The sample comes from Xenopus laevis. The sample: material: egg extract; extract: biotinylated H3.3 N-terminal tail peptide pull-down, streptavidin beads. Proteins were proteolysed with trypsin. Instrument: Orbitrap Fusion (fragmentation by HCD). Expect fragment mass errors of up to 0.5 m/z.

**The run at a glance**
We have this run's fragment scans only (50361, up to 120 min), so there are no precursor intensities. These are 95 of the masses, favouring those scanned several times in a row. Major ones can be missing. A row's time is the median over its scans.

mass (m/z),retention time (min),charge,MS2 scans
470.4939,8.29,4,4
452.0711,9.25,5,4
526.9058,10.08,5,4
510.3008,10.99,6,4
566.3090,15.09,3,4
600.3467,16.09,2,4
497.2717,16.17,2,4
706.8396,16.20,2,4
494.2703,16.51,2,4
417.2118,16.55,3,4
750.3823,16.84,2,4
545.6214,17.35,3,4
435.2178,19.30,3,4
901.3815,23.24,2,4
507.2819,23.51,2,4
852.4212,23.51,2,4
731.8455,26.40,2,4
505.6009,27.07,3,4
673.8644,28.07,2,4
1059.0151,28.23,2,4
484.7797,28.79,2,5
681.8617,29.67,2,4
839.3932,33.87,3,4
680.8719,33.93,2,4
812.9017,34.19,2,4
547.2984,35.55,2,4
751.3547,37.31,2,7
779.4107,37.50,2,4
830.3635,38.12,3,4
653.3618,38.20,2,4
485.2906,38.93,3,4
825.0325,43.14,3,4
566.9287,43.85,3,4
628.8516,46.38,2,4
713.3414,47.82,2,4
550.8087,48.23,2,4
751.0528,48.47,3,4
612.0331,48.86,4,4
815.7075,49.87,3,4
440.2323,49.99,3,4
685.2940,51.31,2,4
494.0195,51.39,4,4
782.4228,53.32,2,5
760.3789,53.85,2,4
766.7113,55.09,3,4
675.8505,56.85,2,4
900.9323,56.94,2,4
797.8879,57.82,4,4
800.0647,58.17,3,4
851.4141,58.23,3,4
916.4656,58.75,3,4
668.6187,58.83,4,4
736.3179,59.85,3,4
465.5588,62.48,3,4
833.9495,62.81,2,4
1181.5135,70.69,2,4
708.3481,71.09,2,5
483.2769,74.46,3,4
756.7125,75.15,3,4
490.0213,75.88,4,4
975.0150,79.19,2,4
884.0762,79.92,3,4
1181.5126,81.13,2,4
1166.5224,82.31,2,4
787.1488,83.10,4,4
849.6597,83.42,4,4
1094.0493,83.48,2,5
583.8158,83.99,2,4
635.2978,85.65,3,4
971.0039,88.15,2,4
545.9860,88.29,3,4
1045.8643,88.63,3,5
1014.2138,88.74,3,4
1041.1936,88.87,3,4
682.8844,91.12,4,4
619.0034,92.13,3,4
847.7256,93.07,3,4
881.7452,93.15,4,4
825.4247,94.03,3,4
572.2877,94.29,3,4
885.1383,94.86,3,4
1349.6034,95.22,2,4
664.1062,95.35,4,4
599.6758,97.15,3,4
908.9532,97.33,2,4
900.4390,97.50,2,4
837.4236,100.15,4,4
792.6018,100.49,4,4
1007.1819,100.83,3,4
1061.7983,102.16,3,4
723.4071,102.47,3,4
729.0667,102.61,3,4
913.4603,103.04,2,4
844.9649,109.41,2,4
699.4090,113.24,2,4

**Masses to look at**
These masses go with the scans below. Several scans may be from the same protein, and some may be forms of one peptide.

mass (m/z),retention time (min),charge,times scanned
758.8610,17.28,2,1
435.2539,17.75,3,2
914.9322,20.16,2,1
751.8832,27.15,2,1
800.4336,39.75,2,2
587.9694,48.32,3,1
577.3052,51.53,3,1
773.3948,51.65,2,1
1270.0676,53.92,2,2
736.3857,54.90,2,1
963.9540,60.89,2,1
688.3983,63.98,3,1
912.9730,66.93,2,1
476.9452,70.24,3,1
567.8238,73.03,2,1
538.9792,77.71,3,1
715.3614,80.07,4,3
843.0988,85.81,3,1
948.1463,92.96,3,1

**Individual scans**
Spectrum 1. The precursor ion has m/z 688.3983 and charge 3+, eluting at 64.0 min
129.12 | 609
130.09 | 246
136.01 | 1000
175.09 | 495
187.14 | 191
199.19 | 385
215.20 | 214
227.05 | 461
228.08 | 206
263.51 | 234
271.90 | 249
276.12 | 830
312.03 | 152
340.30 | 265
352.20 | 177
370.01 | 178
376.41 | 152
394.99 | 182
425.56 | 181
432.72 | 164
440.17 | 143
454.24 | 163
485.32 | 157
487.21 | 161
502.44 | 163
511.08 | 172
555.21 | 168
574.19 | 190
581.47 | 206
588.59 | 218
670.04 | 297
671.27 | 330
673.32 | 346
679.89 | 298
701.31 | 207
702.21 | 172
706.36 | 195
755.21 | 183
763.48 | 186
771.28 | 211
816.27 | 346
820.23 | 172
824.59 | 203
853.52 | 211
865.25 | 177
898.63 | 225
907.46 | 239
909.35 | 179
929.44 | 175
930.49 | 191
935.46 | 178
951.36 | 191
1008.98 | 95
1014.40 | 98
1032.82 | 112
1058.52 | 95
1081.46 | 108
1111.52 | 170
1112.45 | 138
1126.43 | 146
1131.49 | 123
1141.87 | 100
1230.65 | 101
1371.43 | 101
Top hit: unidentified

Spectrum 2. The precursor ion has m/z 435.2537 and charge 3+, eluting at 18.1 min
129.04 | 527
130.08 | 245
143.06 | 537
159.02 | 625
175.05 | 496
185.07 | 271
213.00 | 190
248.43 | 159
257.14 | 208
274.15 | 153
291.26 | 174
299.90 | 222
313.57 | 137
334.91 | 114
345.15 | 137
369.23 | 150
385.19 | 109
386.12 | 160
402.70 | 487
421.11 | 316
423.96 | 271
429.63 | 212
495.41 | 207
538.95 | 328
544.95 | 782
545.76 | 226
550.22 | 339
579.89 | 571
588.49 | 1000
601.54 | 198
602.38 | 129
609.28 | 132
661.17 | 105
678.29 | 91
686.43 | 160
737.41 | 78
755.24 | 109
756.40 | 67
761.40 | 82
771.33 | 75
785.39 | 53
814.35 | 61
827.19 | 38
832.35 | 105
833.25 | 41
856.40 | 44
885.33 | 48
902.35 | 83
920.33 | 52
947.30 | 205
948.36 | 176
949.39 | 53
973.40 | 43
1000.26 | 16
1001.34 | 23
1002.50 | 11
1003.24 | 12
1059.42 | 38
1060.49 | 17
Top hit: KVRELQEFVR
Chance of being right: 98%
Other contenders: none
Protein: MGC78939 protein (st13.S, Q6DEC8)
What each peak is: 175.05 (y1); 274.15 (y2); 421.11 (y3); 550.22 (y4); 678.29 (y5); 920.33 (y7); 538.95 (y8 2+); 588.49 (y9 2+); 313.57 (b5 2+); 1059.42 (y8-NH3); 737.41 (b6-NH3); 257.14 (b4 2+ or y2-NH3); 1060.49 (y8-NH3 M+1)

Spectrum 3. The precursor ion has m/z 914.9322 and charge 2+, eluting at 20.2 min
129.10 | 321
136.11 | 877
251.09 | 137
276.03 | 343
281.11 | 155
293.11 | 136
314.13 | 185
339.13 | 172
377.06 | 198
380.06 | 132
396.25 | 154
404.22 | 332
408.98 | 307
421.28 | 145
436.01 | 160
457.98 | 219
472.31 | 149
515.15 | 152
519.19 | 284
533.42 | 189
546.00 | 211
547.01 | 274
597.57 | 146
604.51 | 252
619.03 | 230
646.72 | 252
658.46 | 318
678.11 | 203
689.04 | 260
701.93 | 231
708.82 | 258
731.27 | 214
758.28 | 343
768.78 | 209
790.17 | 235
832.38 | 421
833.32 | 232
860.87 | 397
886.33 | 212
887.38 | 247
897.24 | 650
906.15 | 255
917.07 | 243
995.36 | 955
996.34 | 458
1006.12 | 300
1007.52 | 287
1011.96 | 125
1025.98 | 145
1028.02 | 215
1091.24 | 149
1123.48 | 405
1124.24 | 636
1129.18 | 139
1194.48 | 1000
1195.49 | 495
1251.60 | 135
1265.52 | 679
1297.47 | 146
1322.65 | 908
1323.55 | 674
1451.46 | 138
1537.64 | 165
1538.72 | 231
Top hit: AGYSQGAAQYTQAQQTR
Chance of being right: 99%
Other contenders: none
Protein: Zinc finger RNA-binding protein (zfr, Q6GPM1)
What each peak is: 276.03 (y2); 404.22 (y3); 731.27 (y6); 832.38 (y7); 995.36 (y8); 1123.48 (y9); 1194.48 (y10); 1265.52 (y11); 1322.65 (y12); 1537.64 (y14); 129.10 (b2); 1297.47 (b13); 515.15 (y4-NH3); 546.00 (b6-H2O); 547.01 (b6-NH3); 906.15 (precursor-H2O 2+); 136.11 (imm. Y); 833.32 (y7 M+1); 996.34 (y8 M+1); 1195.49 (y10 M+1); 1323.55 (y12 M+1)

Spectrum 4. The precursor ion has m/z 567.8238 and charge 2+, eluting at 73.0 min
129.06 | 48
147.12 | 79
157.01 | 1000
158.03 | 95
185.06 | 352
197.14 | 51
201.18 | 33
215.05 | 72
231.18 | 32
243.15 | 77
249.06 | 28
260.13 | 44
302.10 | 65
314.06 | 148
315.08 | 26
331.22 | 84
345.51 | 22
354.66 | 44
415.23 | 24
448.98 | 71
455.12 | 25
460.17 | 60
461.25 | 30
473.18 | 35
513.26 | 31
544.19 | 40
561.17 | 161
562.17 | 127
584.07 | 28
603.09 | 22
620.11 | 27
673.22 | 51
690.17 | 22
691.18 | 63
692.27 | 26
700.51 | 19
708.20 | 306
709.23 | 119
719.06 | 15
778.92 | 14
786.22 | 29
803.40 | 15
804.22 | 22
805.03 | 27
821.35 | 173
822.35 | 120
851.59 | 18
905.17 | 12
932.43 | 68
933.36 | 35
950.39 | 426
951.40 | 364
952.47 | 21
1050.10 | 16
Top hit: AIELFTEAIK
Chance of being right: 99%
Other contenders: none
Protein: MGC78939 protein (st13.S, Q6DEC8)
What each peak is: 147.12 (y1); 260.13 (y2); 331.22 (y3); 460.17 (y4); 561.17 (y5); 708.20 (y6); 354.66 (y6 2+); 821.35 (y7); 950.39 (y8); 185.06 (b2); 314.06 (b3); 804.22 (b7); 129.06 (y1-H2O); 243.15 (y2-NH3); 544.19 (y5-NH3); 691.18 (y6-NH3); 803.40 (y7-H2O); 932.43 (y8-H2O); 786.22 (b7-H2O); 157.01 (a2); 692.27 (y6-NH3 M+1); 709.23 (y6 M+1)

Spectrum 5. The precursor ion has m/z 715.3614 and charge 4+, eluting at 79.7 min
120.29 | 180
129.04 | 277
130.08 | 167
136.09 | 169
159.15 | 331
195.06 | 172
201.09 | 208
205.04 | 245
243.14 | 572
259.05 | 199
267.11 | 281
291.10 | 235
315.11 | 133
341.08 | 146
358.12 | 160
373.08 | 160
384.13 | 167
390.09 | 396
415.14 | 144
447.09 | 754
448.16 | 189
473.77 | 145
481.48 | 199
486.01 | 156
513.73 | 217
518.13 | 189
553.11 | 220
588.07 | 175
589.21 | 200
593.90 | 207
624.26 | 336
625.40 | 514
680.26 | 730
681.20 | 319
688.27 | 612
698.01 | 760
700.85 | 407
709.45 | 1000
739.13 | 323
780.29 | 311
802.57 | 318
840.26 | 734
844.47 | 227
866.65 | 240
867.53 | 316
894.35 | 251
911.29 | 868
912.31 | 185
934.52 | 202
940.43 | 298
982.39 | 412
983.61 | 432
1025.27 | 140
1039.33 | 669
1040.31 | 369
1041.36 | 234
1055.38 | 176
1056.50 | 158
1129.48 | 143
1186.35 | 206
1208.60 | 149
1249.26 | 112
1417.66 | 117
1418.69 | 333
Top hit: FFADWLISM[Oxidation]GASVPAPTNKEPPTHTK
Chance of being right: 99%
Other contenders: none
Protein: MGC78939 protein (st13.S, Q6DEC8)
What each peak is: 680.26 (y6); 625.40 (y11 2+); 1417.66 (y13); 709.45 (y13 2+); 802.57 (y15 2+); 866.65 (y17 2+); 940.43 (y18 2+); 983.61 (y19 2+); 780.29 (b6); 129.04 (y1-H2O); 1129.48 (b21-H2O 2+); 267.11 (a2); 159.15 (imm. W); 681.20 (y6 M+1)

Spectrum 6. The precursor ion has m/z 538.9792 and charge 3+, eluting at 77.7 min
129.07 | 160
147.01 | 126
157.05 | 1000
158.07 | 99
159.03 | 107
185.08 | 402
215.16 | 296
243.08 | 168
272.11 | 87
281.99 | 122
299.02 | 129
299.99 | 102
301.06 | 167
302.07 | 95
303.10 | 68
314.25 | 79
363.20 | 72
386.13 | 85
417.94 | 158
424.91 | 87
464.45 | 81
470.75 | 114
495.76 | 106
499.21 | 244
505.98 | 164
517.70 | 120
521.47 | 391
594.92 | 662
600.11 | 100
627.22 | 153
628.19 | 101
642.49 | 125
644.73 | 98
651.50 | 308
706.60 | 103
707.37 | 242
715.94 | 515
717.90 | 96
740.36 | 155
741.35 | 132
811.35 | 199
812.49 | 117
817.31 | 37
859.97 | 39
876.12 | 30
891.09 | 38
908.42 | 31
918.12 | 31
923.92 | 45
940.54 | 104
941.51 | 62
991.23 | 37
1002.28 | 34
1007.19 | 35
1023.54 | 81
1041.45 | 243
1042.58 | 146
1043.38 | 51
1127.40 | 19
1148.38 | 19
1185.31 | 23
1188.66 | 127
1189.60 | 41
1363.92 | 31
Relative to scan 4, this peptide measures about 480.28 Da heavier. Shared peaks include that scan's b2. Moved by the same mass: that scan's y1 to 627.22 (y5 here), y2 to 740.36 (y6 here), y3 to 811.35 (y7 here), y4 to 940.54 (y8 here), y5 to 1041.45 (y9 here).
Top hit: AIELFTEAIKLNPR
Chance of being right: 99%
Other contenders: none
Protein: MGC78939 protein (st13.S, Q6DEC8)
What each peak is: 272.11 (y2); 386.13 (y3); 499.21 (y4); 627.22 (y5); 740.36 (y6); 811.35 (y7); 940.54 (y8); 470.75 (y8 2+); 1041.45 (y9); 521.47 (y9 2+); 1188.66 (y10); 594.92 (y10 2+); 651.50 (y11 2+); 715.94 (y12 2+); 185.08 (b2); 1023.54 (y9-H2O); 642.49 (y11-H2O 2+); 157.05 (a2 or y1-H2O); 812.49 (y7 M+1); 941.51 (y8 M+1); 1042.58 (y9 M+1); 1189.60 (y10 M+1)

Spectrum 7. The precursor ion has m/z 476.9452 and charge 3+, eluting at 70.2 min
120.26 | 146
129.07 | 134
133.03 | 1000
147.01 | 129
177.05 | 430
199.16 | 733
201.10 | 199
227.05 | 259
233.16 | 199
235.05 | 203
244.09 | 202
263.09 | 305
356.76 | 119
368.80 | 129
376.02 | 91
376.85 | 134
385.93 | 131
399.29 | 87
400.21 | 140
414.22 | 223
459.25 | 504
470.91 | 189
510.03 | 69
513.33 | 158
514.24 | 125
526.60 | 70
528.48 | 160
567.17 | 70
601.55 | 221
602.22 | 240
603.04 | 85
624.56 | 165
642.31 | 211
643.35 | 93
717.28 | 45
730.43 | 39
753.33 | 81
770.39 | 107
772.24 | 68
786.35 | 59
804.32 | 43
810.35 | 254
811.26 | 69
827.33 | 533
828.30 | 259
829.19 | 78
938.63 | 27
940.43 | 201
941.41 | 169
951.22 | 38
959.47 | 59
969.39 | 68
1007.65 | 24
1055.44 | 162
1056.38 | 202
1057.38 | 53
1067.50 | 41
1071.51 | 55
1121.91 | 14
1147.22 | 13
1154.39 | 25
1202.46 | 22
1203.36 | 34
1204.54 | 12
Top hit: IIFDLGQELRPK
Chance of being right: 99%
Other contenders: none
Protein: Huntingtin-interacting protein 1-related protein (XELAEV_18010617mg, A0A974DUG8)
What each peak is: 147.01 (y1); 244.09 (y2); 400.21 (y3); 513.33 (y4); 642.31 (y5); 770.39 (y6); 385.93 (y6 2+); 827.33 (y7); 414.22 (y7 2+); 940.43 (y8); 1055.44 (y9); 528.48 (y9 2+); 1202.46 (y10); 601.55 (y10 2+); 227.05 (b2); 602.22 (b5); 129.07 (y1-H2O); 753.33 (y6-NH3); 376.85 (y6-H2O 2+); 810.35 (y7-NH3); 199.16 (a2); 603.04 (b5 M+1); 643.35 (y5 M+1); 811.26 (y7-NH3 M+1); 828.30 (y7 M+1)

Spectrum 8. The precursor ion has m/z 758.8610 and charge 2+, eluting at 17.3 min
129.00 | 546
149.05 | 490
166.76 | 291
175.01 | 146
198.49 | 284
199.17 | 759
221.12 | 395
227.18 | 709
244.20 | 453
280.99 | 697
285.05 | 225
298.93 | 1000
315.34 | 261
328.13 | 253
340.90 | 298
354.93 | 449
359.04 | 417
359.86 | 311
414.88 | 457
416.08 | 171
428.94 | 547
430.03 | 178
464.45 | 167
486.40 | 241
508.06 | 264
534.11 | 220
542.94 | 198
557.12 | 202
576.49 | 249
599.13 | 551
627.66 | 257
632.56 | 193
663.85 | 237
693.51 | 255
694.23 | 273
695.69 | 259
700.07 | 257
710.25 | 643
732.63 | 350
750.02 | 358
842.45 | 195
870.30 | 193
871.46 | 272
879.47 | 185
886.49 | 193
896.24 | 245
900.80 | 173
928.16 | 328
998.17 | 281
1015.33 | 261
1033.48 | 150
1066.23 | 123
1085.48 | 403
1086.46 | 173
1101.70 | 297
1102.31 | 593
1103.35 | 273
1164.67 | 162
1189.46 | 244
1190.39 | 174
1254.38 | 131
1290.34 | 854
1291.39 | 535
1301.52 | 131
Top hit: LLTSSSSMSTSNSSK
Chance of being right: 90%
Other contenders: none
Protein: Zinc finger RNA-binding protein (zfr, Q6GPM1)
What each peak is: 710.25 (y7); 928.16 (y9); 464.45 (y9 2+); 1015.33 (y10); 508.06 (y10 2+); 1102.31 (y11); 1189.46 (y12); 1290.34 (y13); 227.18 (b2); 328.13 (b3); 414.88 (b4); 129.00 (y1-H2O); 998.17 (y10-NH3); 199.17 (a2); 750.02 (precursor-H2O 2+); 1103.35 (y11 M+1); 1190.39 (y12 M+1); 1291.39 (y13 M+1)

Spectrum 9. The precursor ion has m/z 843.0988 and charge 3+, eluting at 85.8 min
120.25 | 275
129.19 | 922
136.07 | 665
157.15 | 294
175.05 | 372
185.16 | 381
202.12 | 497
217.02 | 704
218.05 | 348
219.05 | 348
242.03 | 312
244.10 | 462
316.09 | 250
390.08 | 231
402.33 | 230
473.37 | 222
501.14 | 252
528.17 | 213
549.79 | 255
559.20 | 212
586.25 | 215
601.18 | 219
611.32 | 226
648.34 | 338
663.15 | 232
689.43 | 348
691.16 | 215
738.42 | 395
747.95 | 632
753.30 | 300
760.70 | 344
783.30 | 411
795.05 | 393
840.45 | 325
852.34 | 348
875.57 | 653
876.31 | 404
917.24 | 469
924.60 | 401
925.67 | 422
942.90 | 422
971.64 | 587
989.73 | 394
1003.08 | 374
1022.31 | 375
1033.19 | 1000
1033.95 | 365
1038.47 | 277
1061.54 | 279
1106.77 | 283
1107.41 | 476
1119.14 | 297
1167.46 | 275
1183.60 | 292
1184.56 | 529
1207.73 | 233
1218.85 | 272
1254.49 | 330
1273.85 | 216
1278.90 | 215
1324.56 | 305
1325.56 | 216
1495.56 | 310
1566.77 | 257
Top hit: NSNFSEVALAGLASKENFSSVSLR
Chance of being right: 99%
Other contenders: none
Protein: Supervillin isoform X1 (LOC108719847, A0A8J1L1B5)
What each peak is: 175.05 (y1); 648.34 (y6); 1038.47 (y9); 1324.56 (y12); 663.15 (y12 2+); 747.95 (y14 2+); 783.30 (y15 2+); 840.45 (y16 2+); 875.57 (y17 2+); 989.73 (y19 2+); 1033.19 (y20 2+); 689.43 (y20 3+); 1106.77 (y21 2+); 202.12 (b2); 316.09 (b3); 157.15 (y1-H2O); 120.25 (imm. F); 1325.56 (y12 M+1)

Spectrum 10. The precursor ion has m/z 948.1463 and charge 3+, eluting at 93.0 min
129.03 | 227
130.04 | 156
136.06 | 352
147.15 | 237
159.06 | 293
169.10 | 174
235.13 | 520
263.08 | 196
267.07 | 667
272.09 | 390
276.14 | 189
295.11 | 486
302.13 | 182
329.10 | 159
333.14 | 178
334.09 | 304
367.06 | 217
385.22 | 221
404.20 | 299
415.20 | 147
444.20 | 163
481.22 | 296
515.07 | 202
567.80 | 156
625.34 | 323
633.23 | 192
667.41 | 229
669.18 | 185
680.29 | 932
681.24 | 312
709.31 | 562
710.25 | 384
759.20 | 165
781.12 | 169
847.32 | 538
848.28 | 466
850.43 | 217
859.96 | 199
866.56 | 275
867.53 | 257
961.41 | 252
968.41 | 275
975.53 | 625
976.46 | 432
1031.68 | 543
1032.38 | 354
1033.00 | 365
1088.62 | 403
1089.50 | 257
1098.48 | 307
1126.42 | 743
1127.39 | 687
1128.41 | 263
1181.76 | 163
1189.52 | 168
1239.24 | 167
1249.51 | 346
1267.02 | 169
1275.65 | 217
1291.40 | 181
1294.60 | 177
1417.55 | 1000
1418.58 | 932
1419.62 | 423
Against scan 5, the neutral mass is about 16.00 Da lighter. The peaks in common include scan 5's y6, y11 2+, y13, y13 2+ and y17 2+. Moved by the same mass, divided by the ion's charge: that scan's y19 2+ to 975.53.
Top hit: FFADWLISMGASVPAPTNKEPPTHTK
Chance of being right: 99%
Other contenders: none
Protein: MGC78939 protein (st13.S, Q6DEC8)
What each peak is: 147.15 (y1); 385.22 (y3); 680.29 (y6); 1249.51 (y11); 625.34 (y11 2+); 1417.55 (y13); 709.31 (y13 2+); 759.20 (y14 2+); 866.56 (y17 2+); 975.53 (y19 2+); 1031.68 (y20 2+); 1088.62 (y21 2+); 1181.76 (y22 2+); 1239.24 (y23 2+); 295.11 (b2); 481.22 (b4); 667.41 (b5); 129.03 (y1-H2O); 367.06 (y3-H2O); 267.07 (a2); 159.06 (imm. W); 681.24 (y6 M+1); 1418.58 (y13 M+1)

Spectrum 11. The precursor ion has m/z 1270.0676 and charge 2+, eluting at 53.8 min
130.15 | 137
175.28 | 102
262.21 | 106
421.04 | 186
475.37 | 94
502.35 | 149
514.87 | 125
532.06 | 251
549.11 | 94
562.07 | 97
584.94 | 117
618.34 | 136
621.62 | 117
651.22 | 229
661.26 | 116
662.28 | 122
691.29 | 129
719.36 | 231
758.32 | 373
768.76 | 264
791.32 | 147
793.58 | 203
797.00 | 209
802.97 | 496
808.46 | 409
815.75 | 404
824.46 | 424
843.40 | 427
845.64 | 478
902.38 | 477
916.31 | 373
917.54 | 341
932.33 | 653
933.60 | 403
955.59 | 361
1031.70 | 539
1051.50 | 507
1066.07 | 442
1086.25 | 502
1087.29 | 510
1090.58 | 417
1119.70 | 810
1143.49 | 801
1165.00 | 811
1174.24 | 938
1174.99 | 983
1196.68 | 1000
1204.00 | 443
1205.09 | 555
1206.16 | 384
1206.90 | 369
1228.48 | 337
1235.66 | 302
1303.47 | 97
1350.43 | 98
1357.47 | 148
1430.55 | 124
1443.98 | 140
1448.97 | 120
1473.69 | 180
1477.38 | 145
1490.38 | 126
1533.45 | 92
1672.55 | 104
Top hit: unassigned

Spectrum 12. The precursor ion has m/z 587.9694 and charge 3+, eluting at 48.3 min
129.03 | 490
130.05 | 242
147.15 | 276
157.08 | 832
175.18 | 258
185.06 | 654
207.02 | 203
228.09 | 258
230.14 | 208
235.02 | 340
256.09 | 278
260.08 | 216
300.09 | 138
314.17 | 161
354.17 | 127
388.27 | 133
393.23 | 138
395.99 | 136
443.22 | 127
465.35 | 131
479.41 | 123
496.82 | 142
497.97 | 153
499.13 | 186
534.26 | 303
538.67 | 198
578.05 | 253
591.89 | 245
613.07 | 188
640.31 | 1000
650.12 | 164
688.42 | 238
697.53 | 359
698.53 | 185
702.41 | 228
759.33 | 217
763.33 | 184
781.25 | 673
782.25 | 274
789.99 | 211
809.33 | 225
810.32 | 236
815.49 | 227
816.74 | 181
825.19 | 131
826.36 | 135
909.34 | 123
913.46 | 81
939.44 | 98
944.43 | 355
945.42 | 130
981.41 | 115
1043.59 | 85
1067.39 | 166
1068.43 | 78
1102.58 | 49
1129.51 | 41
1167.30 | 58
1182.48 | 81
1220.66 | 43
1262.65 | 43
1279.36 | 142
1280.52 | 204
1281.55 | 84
Top hit: AIAINPDSAQPYKW[Dioxidation]R
Chance of being right: 90%
Other contenders: none
Protein: MGC78939 protein (st13.S, Q6DEC8)
What each peak is: 175.18 (y1); 393.23 (y2); 781.25 (y5); 909.34 (y6); 1067.39 (y8); 534.26 (y8 2+); 1182.48 (y9); 591.89 (y9 2+); 1279.36 (y10); 640.31 (y10 2+); 697.53 (y11 2+); 185.06 (b2); 256.09 (b3); 981.41 (b10); 763.33 (y5-H2O); 1262.65 (y10-NH3); 688.42 (y11-H2O 2+); 228.09 (a3); 157.08 (a2 or y1-H2O); 465.35 (y11 3+ or b5-H2O); 1068.43 (y8 M+1)

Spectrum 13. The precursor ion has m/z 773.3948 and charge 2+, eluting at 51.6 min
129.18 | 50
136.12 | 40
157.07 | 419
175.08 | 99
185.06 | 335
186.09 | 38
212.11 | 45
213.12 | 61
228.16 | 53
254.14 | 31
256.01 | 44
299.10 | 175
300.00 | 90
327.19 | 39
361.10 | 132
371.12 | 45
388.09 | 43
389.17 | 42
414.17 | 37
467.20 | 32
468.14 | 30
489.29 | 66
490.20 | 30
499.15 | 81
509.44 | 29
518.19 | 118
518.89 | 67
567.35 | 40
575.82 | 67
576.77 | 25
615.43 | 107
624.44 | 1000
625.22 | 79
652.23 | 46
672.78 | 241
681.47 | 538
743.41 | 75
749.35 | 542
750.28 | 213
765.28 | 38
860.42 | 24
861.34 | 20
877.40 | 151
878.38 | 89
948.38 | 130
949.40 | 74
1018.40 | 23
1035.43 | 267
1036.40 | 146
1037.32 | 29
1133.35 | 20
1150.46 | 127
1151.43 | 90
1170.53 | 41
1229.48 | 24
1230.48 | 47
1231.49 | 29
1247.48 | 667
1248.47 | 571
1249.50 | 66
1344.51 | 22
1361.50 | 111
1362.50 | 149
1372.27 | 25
Top hit: AINPDSAQPYKWR
Chance of being right: 99%
Other contenders: none
Protein: MGC78939 protein (st13.S, Q6DEC8)
What each peak is: 175.08 (y1); 361.10 (y2); 489.29 (y3); 749.35 (y5); 877.40 (y6); 948.38 (y7); 1035.43 (y8); 518.19 (y8 2+); 1150.46 (y9); 575.82 (y9 2+); 1247.48 (y10); 624.44 (y10 2+); 1361.50 (y11); 681.47 (y11 2+); 185.06 (b2); 299.10 (b3); 860.42 (y6-NH3); 1018.40 (y8-NH3); 1133.35 (y9-NH3); 1229.48 (y10-H2O); 1230.48 (y10-NH3); 615.43 (y10-H2O 2+); 1344.51 (y11-NH3); 157.07 (a2); 672.78 (y11-H2O 2+ or y11-NH3 2+); 136.12 (imm. Y); 750.28 (y5 M+1); 878.38 (y6 M+1); 949.40 (y7 M+1); 1036.40 (y8 M+1); 1151.43 (y9 M+1); 1231.49 (y10-NH3 M+1); 1248.47 (y10 M+1)

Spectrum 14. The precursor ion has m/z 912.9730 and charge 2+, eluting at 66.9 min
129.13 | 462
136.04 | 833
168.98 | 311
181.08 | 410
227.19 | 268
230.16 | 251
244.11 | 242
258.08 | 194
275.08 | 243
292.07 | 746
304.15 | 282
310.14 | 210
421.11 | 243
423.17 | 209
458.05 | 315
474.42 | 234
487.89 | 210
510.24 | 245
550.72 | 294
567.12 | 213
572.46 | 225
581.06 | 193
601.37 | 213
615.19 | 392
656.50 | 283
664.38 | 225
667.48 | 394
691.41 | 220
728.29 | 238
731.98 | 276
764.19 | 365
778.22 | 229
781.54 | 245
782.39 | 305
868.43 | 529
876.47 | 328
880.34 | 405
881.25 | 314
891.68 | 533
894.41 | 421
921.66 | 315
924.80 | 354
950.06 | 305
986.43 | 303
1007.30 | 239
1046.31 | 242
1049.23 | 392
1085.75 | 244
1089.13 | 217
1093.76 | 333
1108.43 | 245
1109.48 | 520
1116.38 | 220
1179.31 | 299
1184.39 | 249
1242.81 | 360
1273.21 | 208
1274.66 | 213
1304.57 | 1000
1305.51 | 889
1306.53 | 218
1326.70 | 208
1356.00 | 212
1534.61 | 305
Top hit: YQTQPVTLVEVEQYK
Chance of being right: 99%
Other contenders: none
Protein: Supervillin isoform X1 (LOC108719847, A0A8J1L1B5)
What each peak is: 310.14 (y2); 567.12 (y4); 894.41 (y7); 1007.30 (y8); 1108.43 (y9); 1304.57 (y11); 292.07 (b2); 129.13 (y1-H2O); 421.11 (y3-NH3); 778.22 (y6-NH3); 275.08 (b2-NH3); 601.37 (b5-NH3); 1305.51 (y11 M+1)

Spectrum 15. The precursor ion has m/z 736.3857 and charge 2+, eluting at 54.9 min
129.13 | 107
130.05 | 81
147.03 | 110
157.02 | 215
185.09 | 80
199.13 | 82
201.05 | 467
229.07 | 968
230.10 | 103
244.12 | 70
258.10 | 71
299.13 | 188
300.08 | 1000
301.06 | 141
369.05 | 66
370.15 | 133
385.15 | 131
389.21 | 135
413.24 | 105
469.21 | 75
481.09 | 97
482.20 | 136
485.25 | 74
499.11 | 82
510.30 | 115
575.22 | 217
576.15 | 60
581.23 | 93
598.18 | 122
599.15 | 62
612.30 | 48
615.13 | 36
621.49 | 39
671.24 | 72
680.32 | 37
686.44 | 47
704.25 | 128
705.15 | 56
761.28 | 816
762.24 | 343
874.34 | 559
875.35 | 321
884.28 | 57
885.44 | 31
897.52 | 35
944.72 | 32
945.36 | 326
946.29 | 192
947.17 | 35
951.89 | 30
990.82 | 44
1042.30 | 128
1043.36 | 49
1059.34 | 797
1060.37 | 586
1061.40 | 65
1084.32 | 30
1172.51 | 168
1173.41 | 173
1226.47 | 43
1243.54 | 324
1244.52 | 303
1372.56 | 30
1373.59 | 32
Top hit: VEAINALGEGELEK
Chance of being right: 99%
Other contenders: none
Protein: MGC78939 protein (st13.S, Q6DEC8)
What each peak is: 147.03 (y1); 389.21 (y3); 575.22 (y5); 704.25 (y6); 761.28 (y7); 874.34 (y8); 945.36 (y9); 1059.34 (y10); 1172.51 (y11); 1243.54 (y12); 1372.56 (y13); 229.07 (b2); 300.08 (b3); 413.24 (b4); 598.18 (b6); 897.52 (b9); 258.10 (y2-H2O); 1226.47 (y12-NH3); 510.30 (b5-NH3); 581.23 (b6-NH3); 201.05 (a2); 385.15 (a4); 499.11 (a5); 576.15 (y5 M+1); 599.15 (b6 M+1); 705.15 (y6 M+1); 762.24 (y7 M+1); 875.35 (y8 M+1); 946.29 (y9 M+1); 1060.37 (y10 M+1); 1244.52 (y12 M+1); 1373.59 (y13 M+1)

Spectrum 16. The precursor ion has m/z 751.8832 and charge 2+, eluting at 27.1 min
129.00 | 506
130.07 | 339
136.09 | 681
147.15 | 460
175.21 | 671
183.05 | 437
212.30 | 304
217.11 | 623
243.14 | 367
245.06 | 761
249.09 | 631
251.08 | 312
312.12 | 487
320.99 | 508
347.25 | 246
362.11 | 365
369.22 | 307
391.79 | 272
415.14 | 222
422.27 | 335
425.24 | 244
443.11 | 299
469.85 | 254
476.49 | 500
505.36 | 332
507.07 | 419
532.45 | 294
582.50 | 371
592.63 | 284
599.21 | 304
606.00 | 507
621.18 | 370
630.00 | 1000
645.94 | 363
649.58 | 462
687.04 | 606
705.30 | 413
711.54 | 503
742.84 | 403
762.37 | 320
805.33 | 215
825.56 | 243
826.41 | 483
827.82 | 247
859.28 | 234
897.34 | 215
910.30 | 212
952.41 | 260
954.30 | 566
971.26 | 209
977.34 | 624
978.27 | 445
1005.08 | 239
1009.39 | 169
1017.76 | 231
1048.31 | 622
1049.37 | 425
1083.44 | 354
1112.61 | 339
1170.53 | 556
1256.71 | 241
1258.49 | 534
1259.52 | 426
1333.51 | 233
Top hit: PFPLASQGSQQSQK
Chance of being right: 99%
Other contenders: none
Protein: Poly(A) polymerase type 3 (P51006)
What each peak is: 147.15 (y1); 362.11 (y3); 705.30 (y6); 762.37 (y7); 977.34 (y9); 1048.31 (y10); 1258.49 (y12); 630.00 (y12 2+); 245.06 (b2); 129.00 (y1-H2O); 217.11 (a2); 742.84 (precursor-H2O 2+); 978.27 (y9 M+1); 1049.37 (y10 M+1); 1259.52 (y12 M+1)

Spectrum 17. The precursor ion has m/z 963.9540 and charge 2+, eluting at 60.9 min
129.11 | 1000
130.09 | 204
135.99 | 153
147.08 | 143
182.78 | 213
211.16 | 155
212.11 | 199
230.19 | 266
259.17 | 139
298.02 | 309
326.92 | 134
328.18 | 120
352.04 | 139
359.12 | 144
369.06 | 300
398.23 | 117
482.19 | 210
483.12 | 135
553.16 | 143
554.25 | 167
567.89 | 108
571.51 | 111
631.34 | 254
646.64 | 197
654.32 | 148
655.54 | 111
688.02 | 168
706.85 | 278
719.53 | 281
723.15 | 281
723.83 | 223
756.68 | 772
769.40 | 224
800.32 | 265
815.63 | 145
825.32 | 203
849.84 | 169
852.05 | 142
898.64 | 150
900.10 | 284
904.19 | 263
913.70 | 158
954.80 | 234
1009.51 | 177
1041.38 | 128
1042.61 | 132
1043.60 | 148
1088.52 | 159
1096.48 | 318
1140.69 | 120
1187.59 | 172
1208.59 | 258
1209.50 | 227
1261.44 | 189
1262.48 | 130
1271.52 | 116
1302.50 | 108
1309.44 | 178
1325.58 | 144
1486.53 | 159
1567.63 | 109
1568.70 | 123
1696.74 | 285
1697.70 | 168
Top hit: LLGHWEDSAHDLAIAC[Trioxidation]K
Chance of being right: 40%
Other contenders: other, probability 60%
Protein: MGC78939 protein (st13.S, Q6DEC8), if the peptide is right
What each peak is: 147.08 (y1); 298.02 (y2); 369.06 (y3); 482.19 (y4); 553.16 (y5); 1009.51 (b9); 1261.44 (b11); 631.34 (b11 2+); 129.11 (y1-H2O); 352.04 (y3-NH3); 1302.50 (y12-H2O); 954.80 (precursor-H2O 2+); 1262.48 (b11 M+1)

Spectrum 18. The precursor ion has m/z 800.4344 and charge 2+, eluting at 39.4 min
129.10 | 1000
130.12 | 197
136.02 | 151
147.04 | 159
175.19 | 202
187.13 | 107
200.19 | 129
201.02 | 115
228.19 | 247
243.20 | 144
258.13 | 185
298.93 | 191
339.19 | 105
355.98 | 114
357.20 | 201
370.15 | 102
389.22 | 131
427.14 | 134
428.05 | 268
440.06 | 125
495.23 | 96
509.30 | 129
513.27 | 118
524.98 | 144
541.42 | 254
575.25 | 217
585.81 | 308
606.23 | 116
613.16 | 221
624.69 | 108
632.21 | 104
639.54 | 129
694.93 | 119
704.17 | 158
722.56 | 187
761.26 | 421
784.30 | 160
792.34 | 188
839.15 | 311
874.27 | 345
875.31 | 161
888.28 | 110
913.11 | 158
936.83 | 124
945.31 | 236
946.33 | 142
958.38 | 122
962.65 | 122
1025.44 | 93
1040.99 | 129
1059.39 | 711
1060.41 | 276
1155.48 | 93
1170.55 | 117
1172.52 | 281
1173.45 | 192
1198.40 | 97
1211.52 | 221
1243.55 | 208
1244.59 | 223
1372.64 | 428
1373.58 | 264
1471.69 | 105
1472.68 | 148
Compared with scan 15, the neutral mass is about 128.10 Da heavier. The peaks in common include that scan's y6, y7, y8, y9, y10, y11, y12 and y13. Shifted by that mass: that scan's b2 to 357.20 (b3 here), b3 to 428.05 (b4 here), b4 to 541.42 (b5 here), b9 to 1025.44 (b10 here).
Top hit: KVEAINALGEGELEK
Chance of being right: 99%
Other contenders: none
Protein: MGC78939 protein (st13.S, Q6DEC8)
What each peak is: 147.04 (y1); 389.22 (y3); 575.25 (y5); 704.17 (y6); 761.26 (y7); 874.27 (y8); 945.31 (y9); 1059.39 (y10); 1172.52 (y11); 1243.55 (y12); 1372.64 (y13); 1471.69 (y14); 228.19 (b2); 357.20 (b3); 428.05 (b4); 541.42 (b5); 839.15 (b8); 1025.44 (b10); 1211.52 (b12); 129.10 (y1-H2O); 258.13 (y2-H2O); 1155.48 (y11-NH3); 339.19 (b3-H2O); 200.19 (a2); 513.27 (a5 or b10 2+); 875.31 (y8 M+1); 946.33 (y9 M+1); 1060.41 (y10 M+1); 1173.45 (y11 M+1); 1373.58 (y13 M+1)

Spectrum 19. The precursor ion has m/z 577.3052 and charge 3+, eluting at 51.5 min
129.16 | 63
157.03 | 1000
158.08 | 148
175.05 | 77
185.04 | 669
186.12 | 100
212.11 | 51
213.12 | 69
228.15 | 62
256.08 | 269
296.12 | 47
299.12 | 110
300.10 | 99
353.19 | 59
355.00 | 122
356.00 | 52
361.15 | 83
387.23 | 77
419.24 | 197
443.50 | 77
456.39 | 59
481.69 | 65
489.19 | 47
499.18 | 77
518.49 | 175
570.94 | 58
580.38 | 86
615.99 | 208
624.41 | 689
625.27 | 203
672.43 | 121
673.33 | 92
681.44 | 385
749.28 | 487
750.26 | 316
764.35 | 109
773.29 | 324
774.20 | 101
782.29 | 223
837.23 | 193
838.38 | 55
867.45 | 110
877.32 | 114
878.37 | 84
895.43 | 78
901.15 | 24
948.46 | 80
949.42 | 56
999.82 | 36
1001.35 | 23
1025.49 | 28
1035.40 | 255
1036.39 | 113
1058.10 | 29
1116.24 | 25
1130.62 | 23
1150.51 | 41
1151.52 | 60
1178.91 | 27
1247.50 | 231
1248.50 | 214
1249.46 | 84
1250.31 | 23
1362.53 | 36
Against scan 12, this peptide measures about 31.99 Da lighter. Recurring here: scan 12's b2, b3 and y1. Moved by the same mass, divided by the ion's charge: that scan's y2 to 361.15, y5 to 749.28, y6 to 877.32, y8 to 1035.40, y8 2+ to 518.49.
Top hit: AIAINPDSAQPYKWR
Chance of being right: 99%
Other contenders: none
Protein: MGC78939 protein (st13.S, Q6DEC8)
What each peak is: 175.05 (y1); 361.15 (y2); 489.19 (y3); 749.28 (y5); 877.32 (y6); 948.46 (y7); 1035.40 (y8); 518.49 (y8 2+); 1150.51 (y9); 1247.50 (y10); 624.41 (y10 2+); 681.44 (y11 2+); 773.29 (y13 2+); 185.04 (b2); 256.08 (b3); 580.38 (b6); 782.29 (b8); 672.43 (y11-H2O 2+); 228.15 (a3); 157.03 (a2 or y1-H2O); 764.35 (y13-H2O 2+ or b8-H2O); 949.42 (y7 M+1); 1036.39 (y8 M+1); 1248.50 (y10 M+1)

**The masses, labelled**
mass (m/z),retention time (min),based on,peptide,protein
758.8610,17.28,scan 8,LLTSSSSMSTSNSSK,zfr
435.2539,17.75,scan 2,KVRELQEFVR,st13.S
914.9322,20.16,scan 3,AGYSQGAAQYTQAQQTR,zfr
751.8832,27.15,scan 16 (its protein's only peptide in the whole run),PFPLASQGSQQSQK,Poly(A) polymerase type 3 (P51006) (rests on one peptide)
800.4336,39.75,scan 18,KVEAINALGEGELEK,st13.S
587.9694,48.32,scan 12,AIAINPDSAQPYKW[Dioxidation]R,st13.S
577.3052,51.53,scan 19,AIAINPDSAQPYKWR,st13.S
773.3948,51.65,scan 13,AINPDSAQPYKWR,st13.S
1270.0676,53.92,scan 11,no label,-
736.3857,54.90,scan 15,VEAINALGEGELEK,st13.S
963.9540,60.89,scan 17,LLGHWEDSAHDLAIAC[Trioxidation]K (only a guess),"st13.S, if the peptide is right"
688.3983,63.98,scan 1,no label,-
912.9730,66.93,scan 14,YQTQPVTLVEVEQYK,Supervillin isoform X1 (A0A8J1L1B5)
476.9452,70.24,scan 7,IIFDLGQELRPK,Huntingtin-interacting protein 1-related protein (A0A974DUG8)
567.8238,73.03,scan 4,AIELFTEAIK,st13.S
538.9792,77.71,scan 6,AIELFTEAIKLNPR,st13.S
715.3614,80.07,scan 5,FFADWLISM[Oxidation]GASVPAPTNKEPPTHTK,st13.S
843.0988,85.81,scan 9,NSNFSEVALAGLASKENFSSVSLR,Supervillin isoform X1 (A0A8J1L1B5)
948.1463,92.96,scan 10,FFADWLISMGASVPAPTNKEPPTHTK,st13.S

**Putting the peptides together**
- Scans 2, 4, 5, 6, 10, 12, 13, 15, 18 and 19: 8 peptides of MGC78939 protein (st13.S, Q6DEC8). These scans cover residues 5-14, 30-55, 116-144 and 172-186 of its 379 residues. Scan 17 may belong here too.
- Scans 3 and 8: 2 peptides of Zinc finger RNA-binding protein (zfr, Q6GPM1). These scans cover residues 183-199 and 453-467 of its 1054 residues.
- Scans 9 and 14: 2 peptides of Supervillin isoform X1 (LOC108719847, A0A8J1L1B5). These scans cover residues 885-899 and 1500-1523 of its 2310 residues.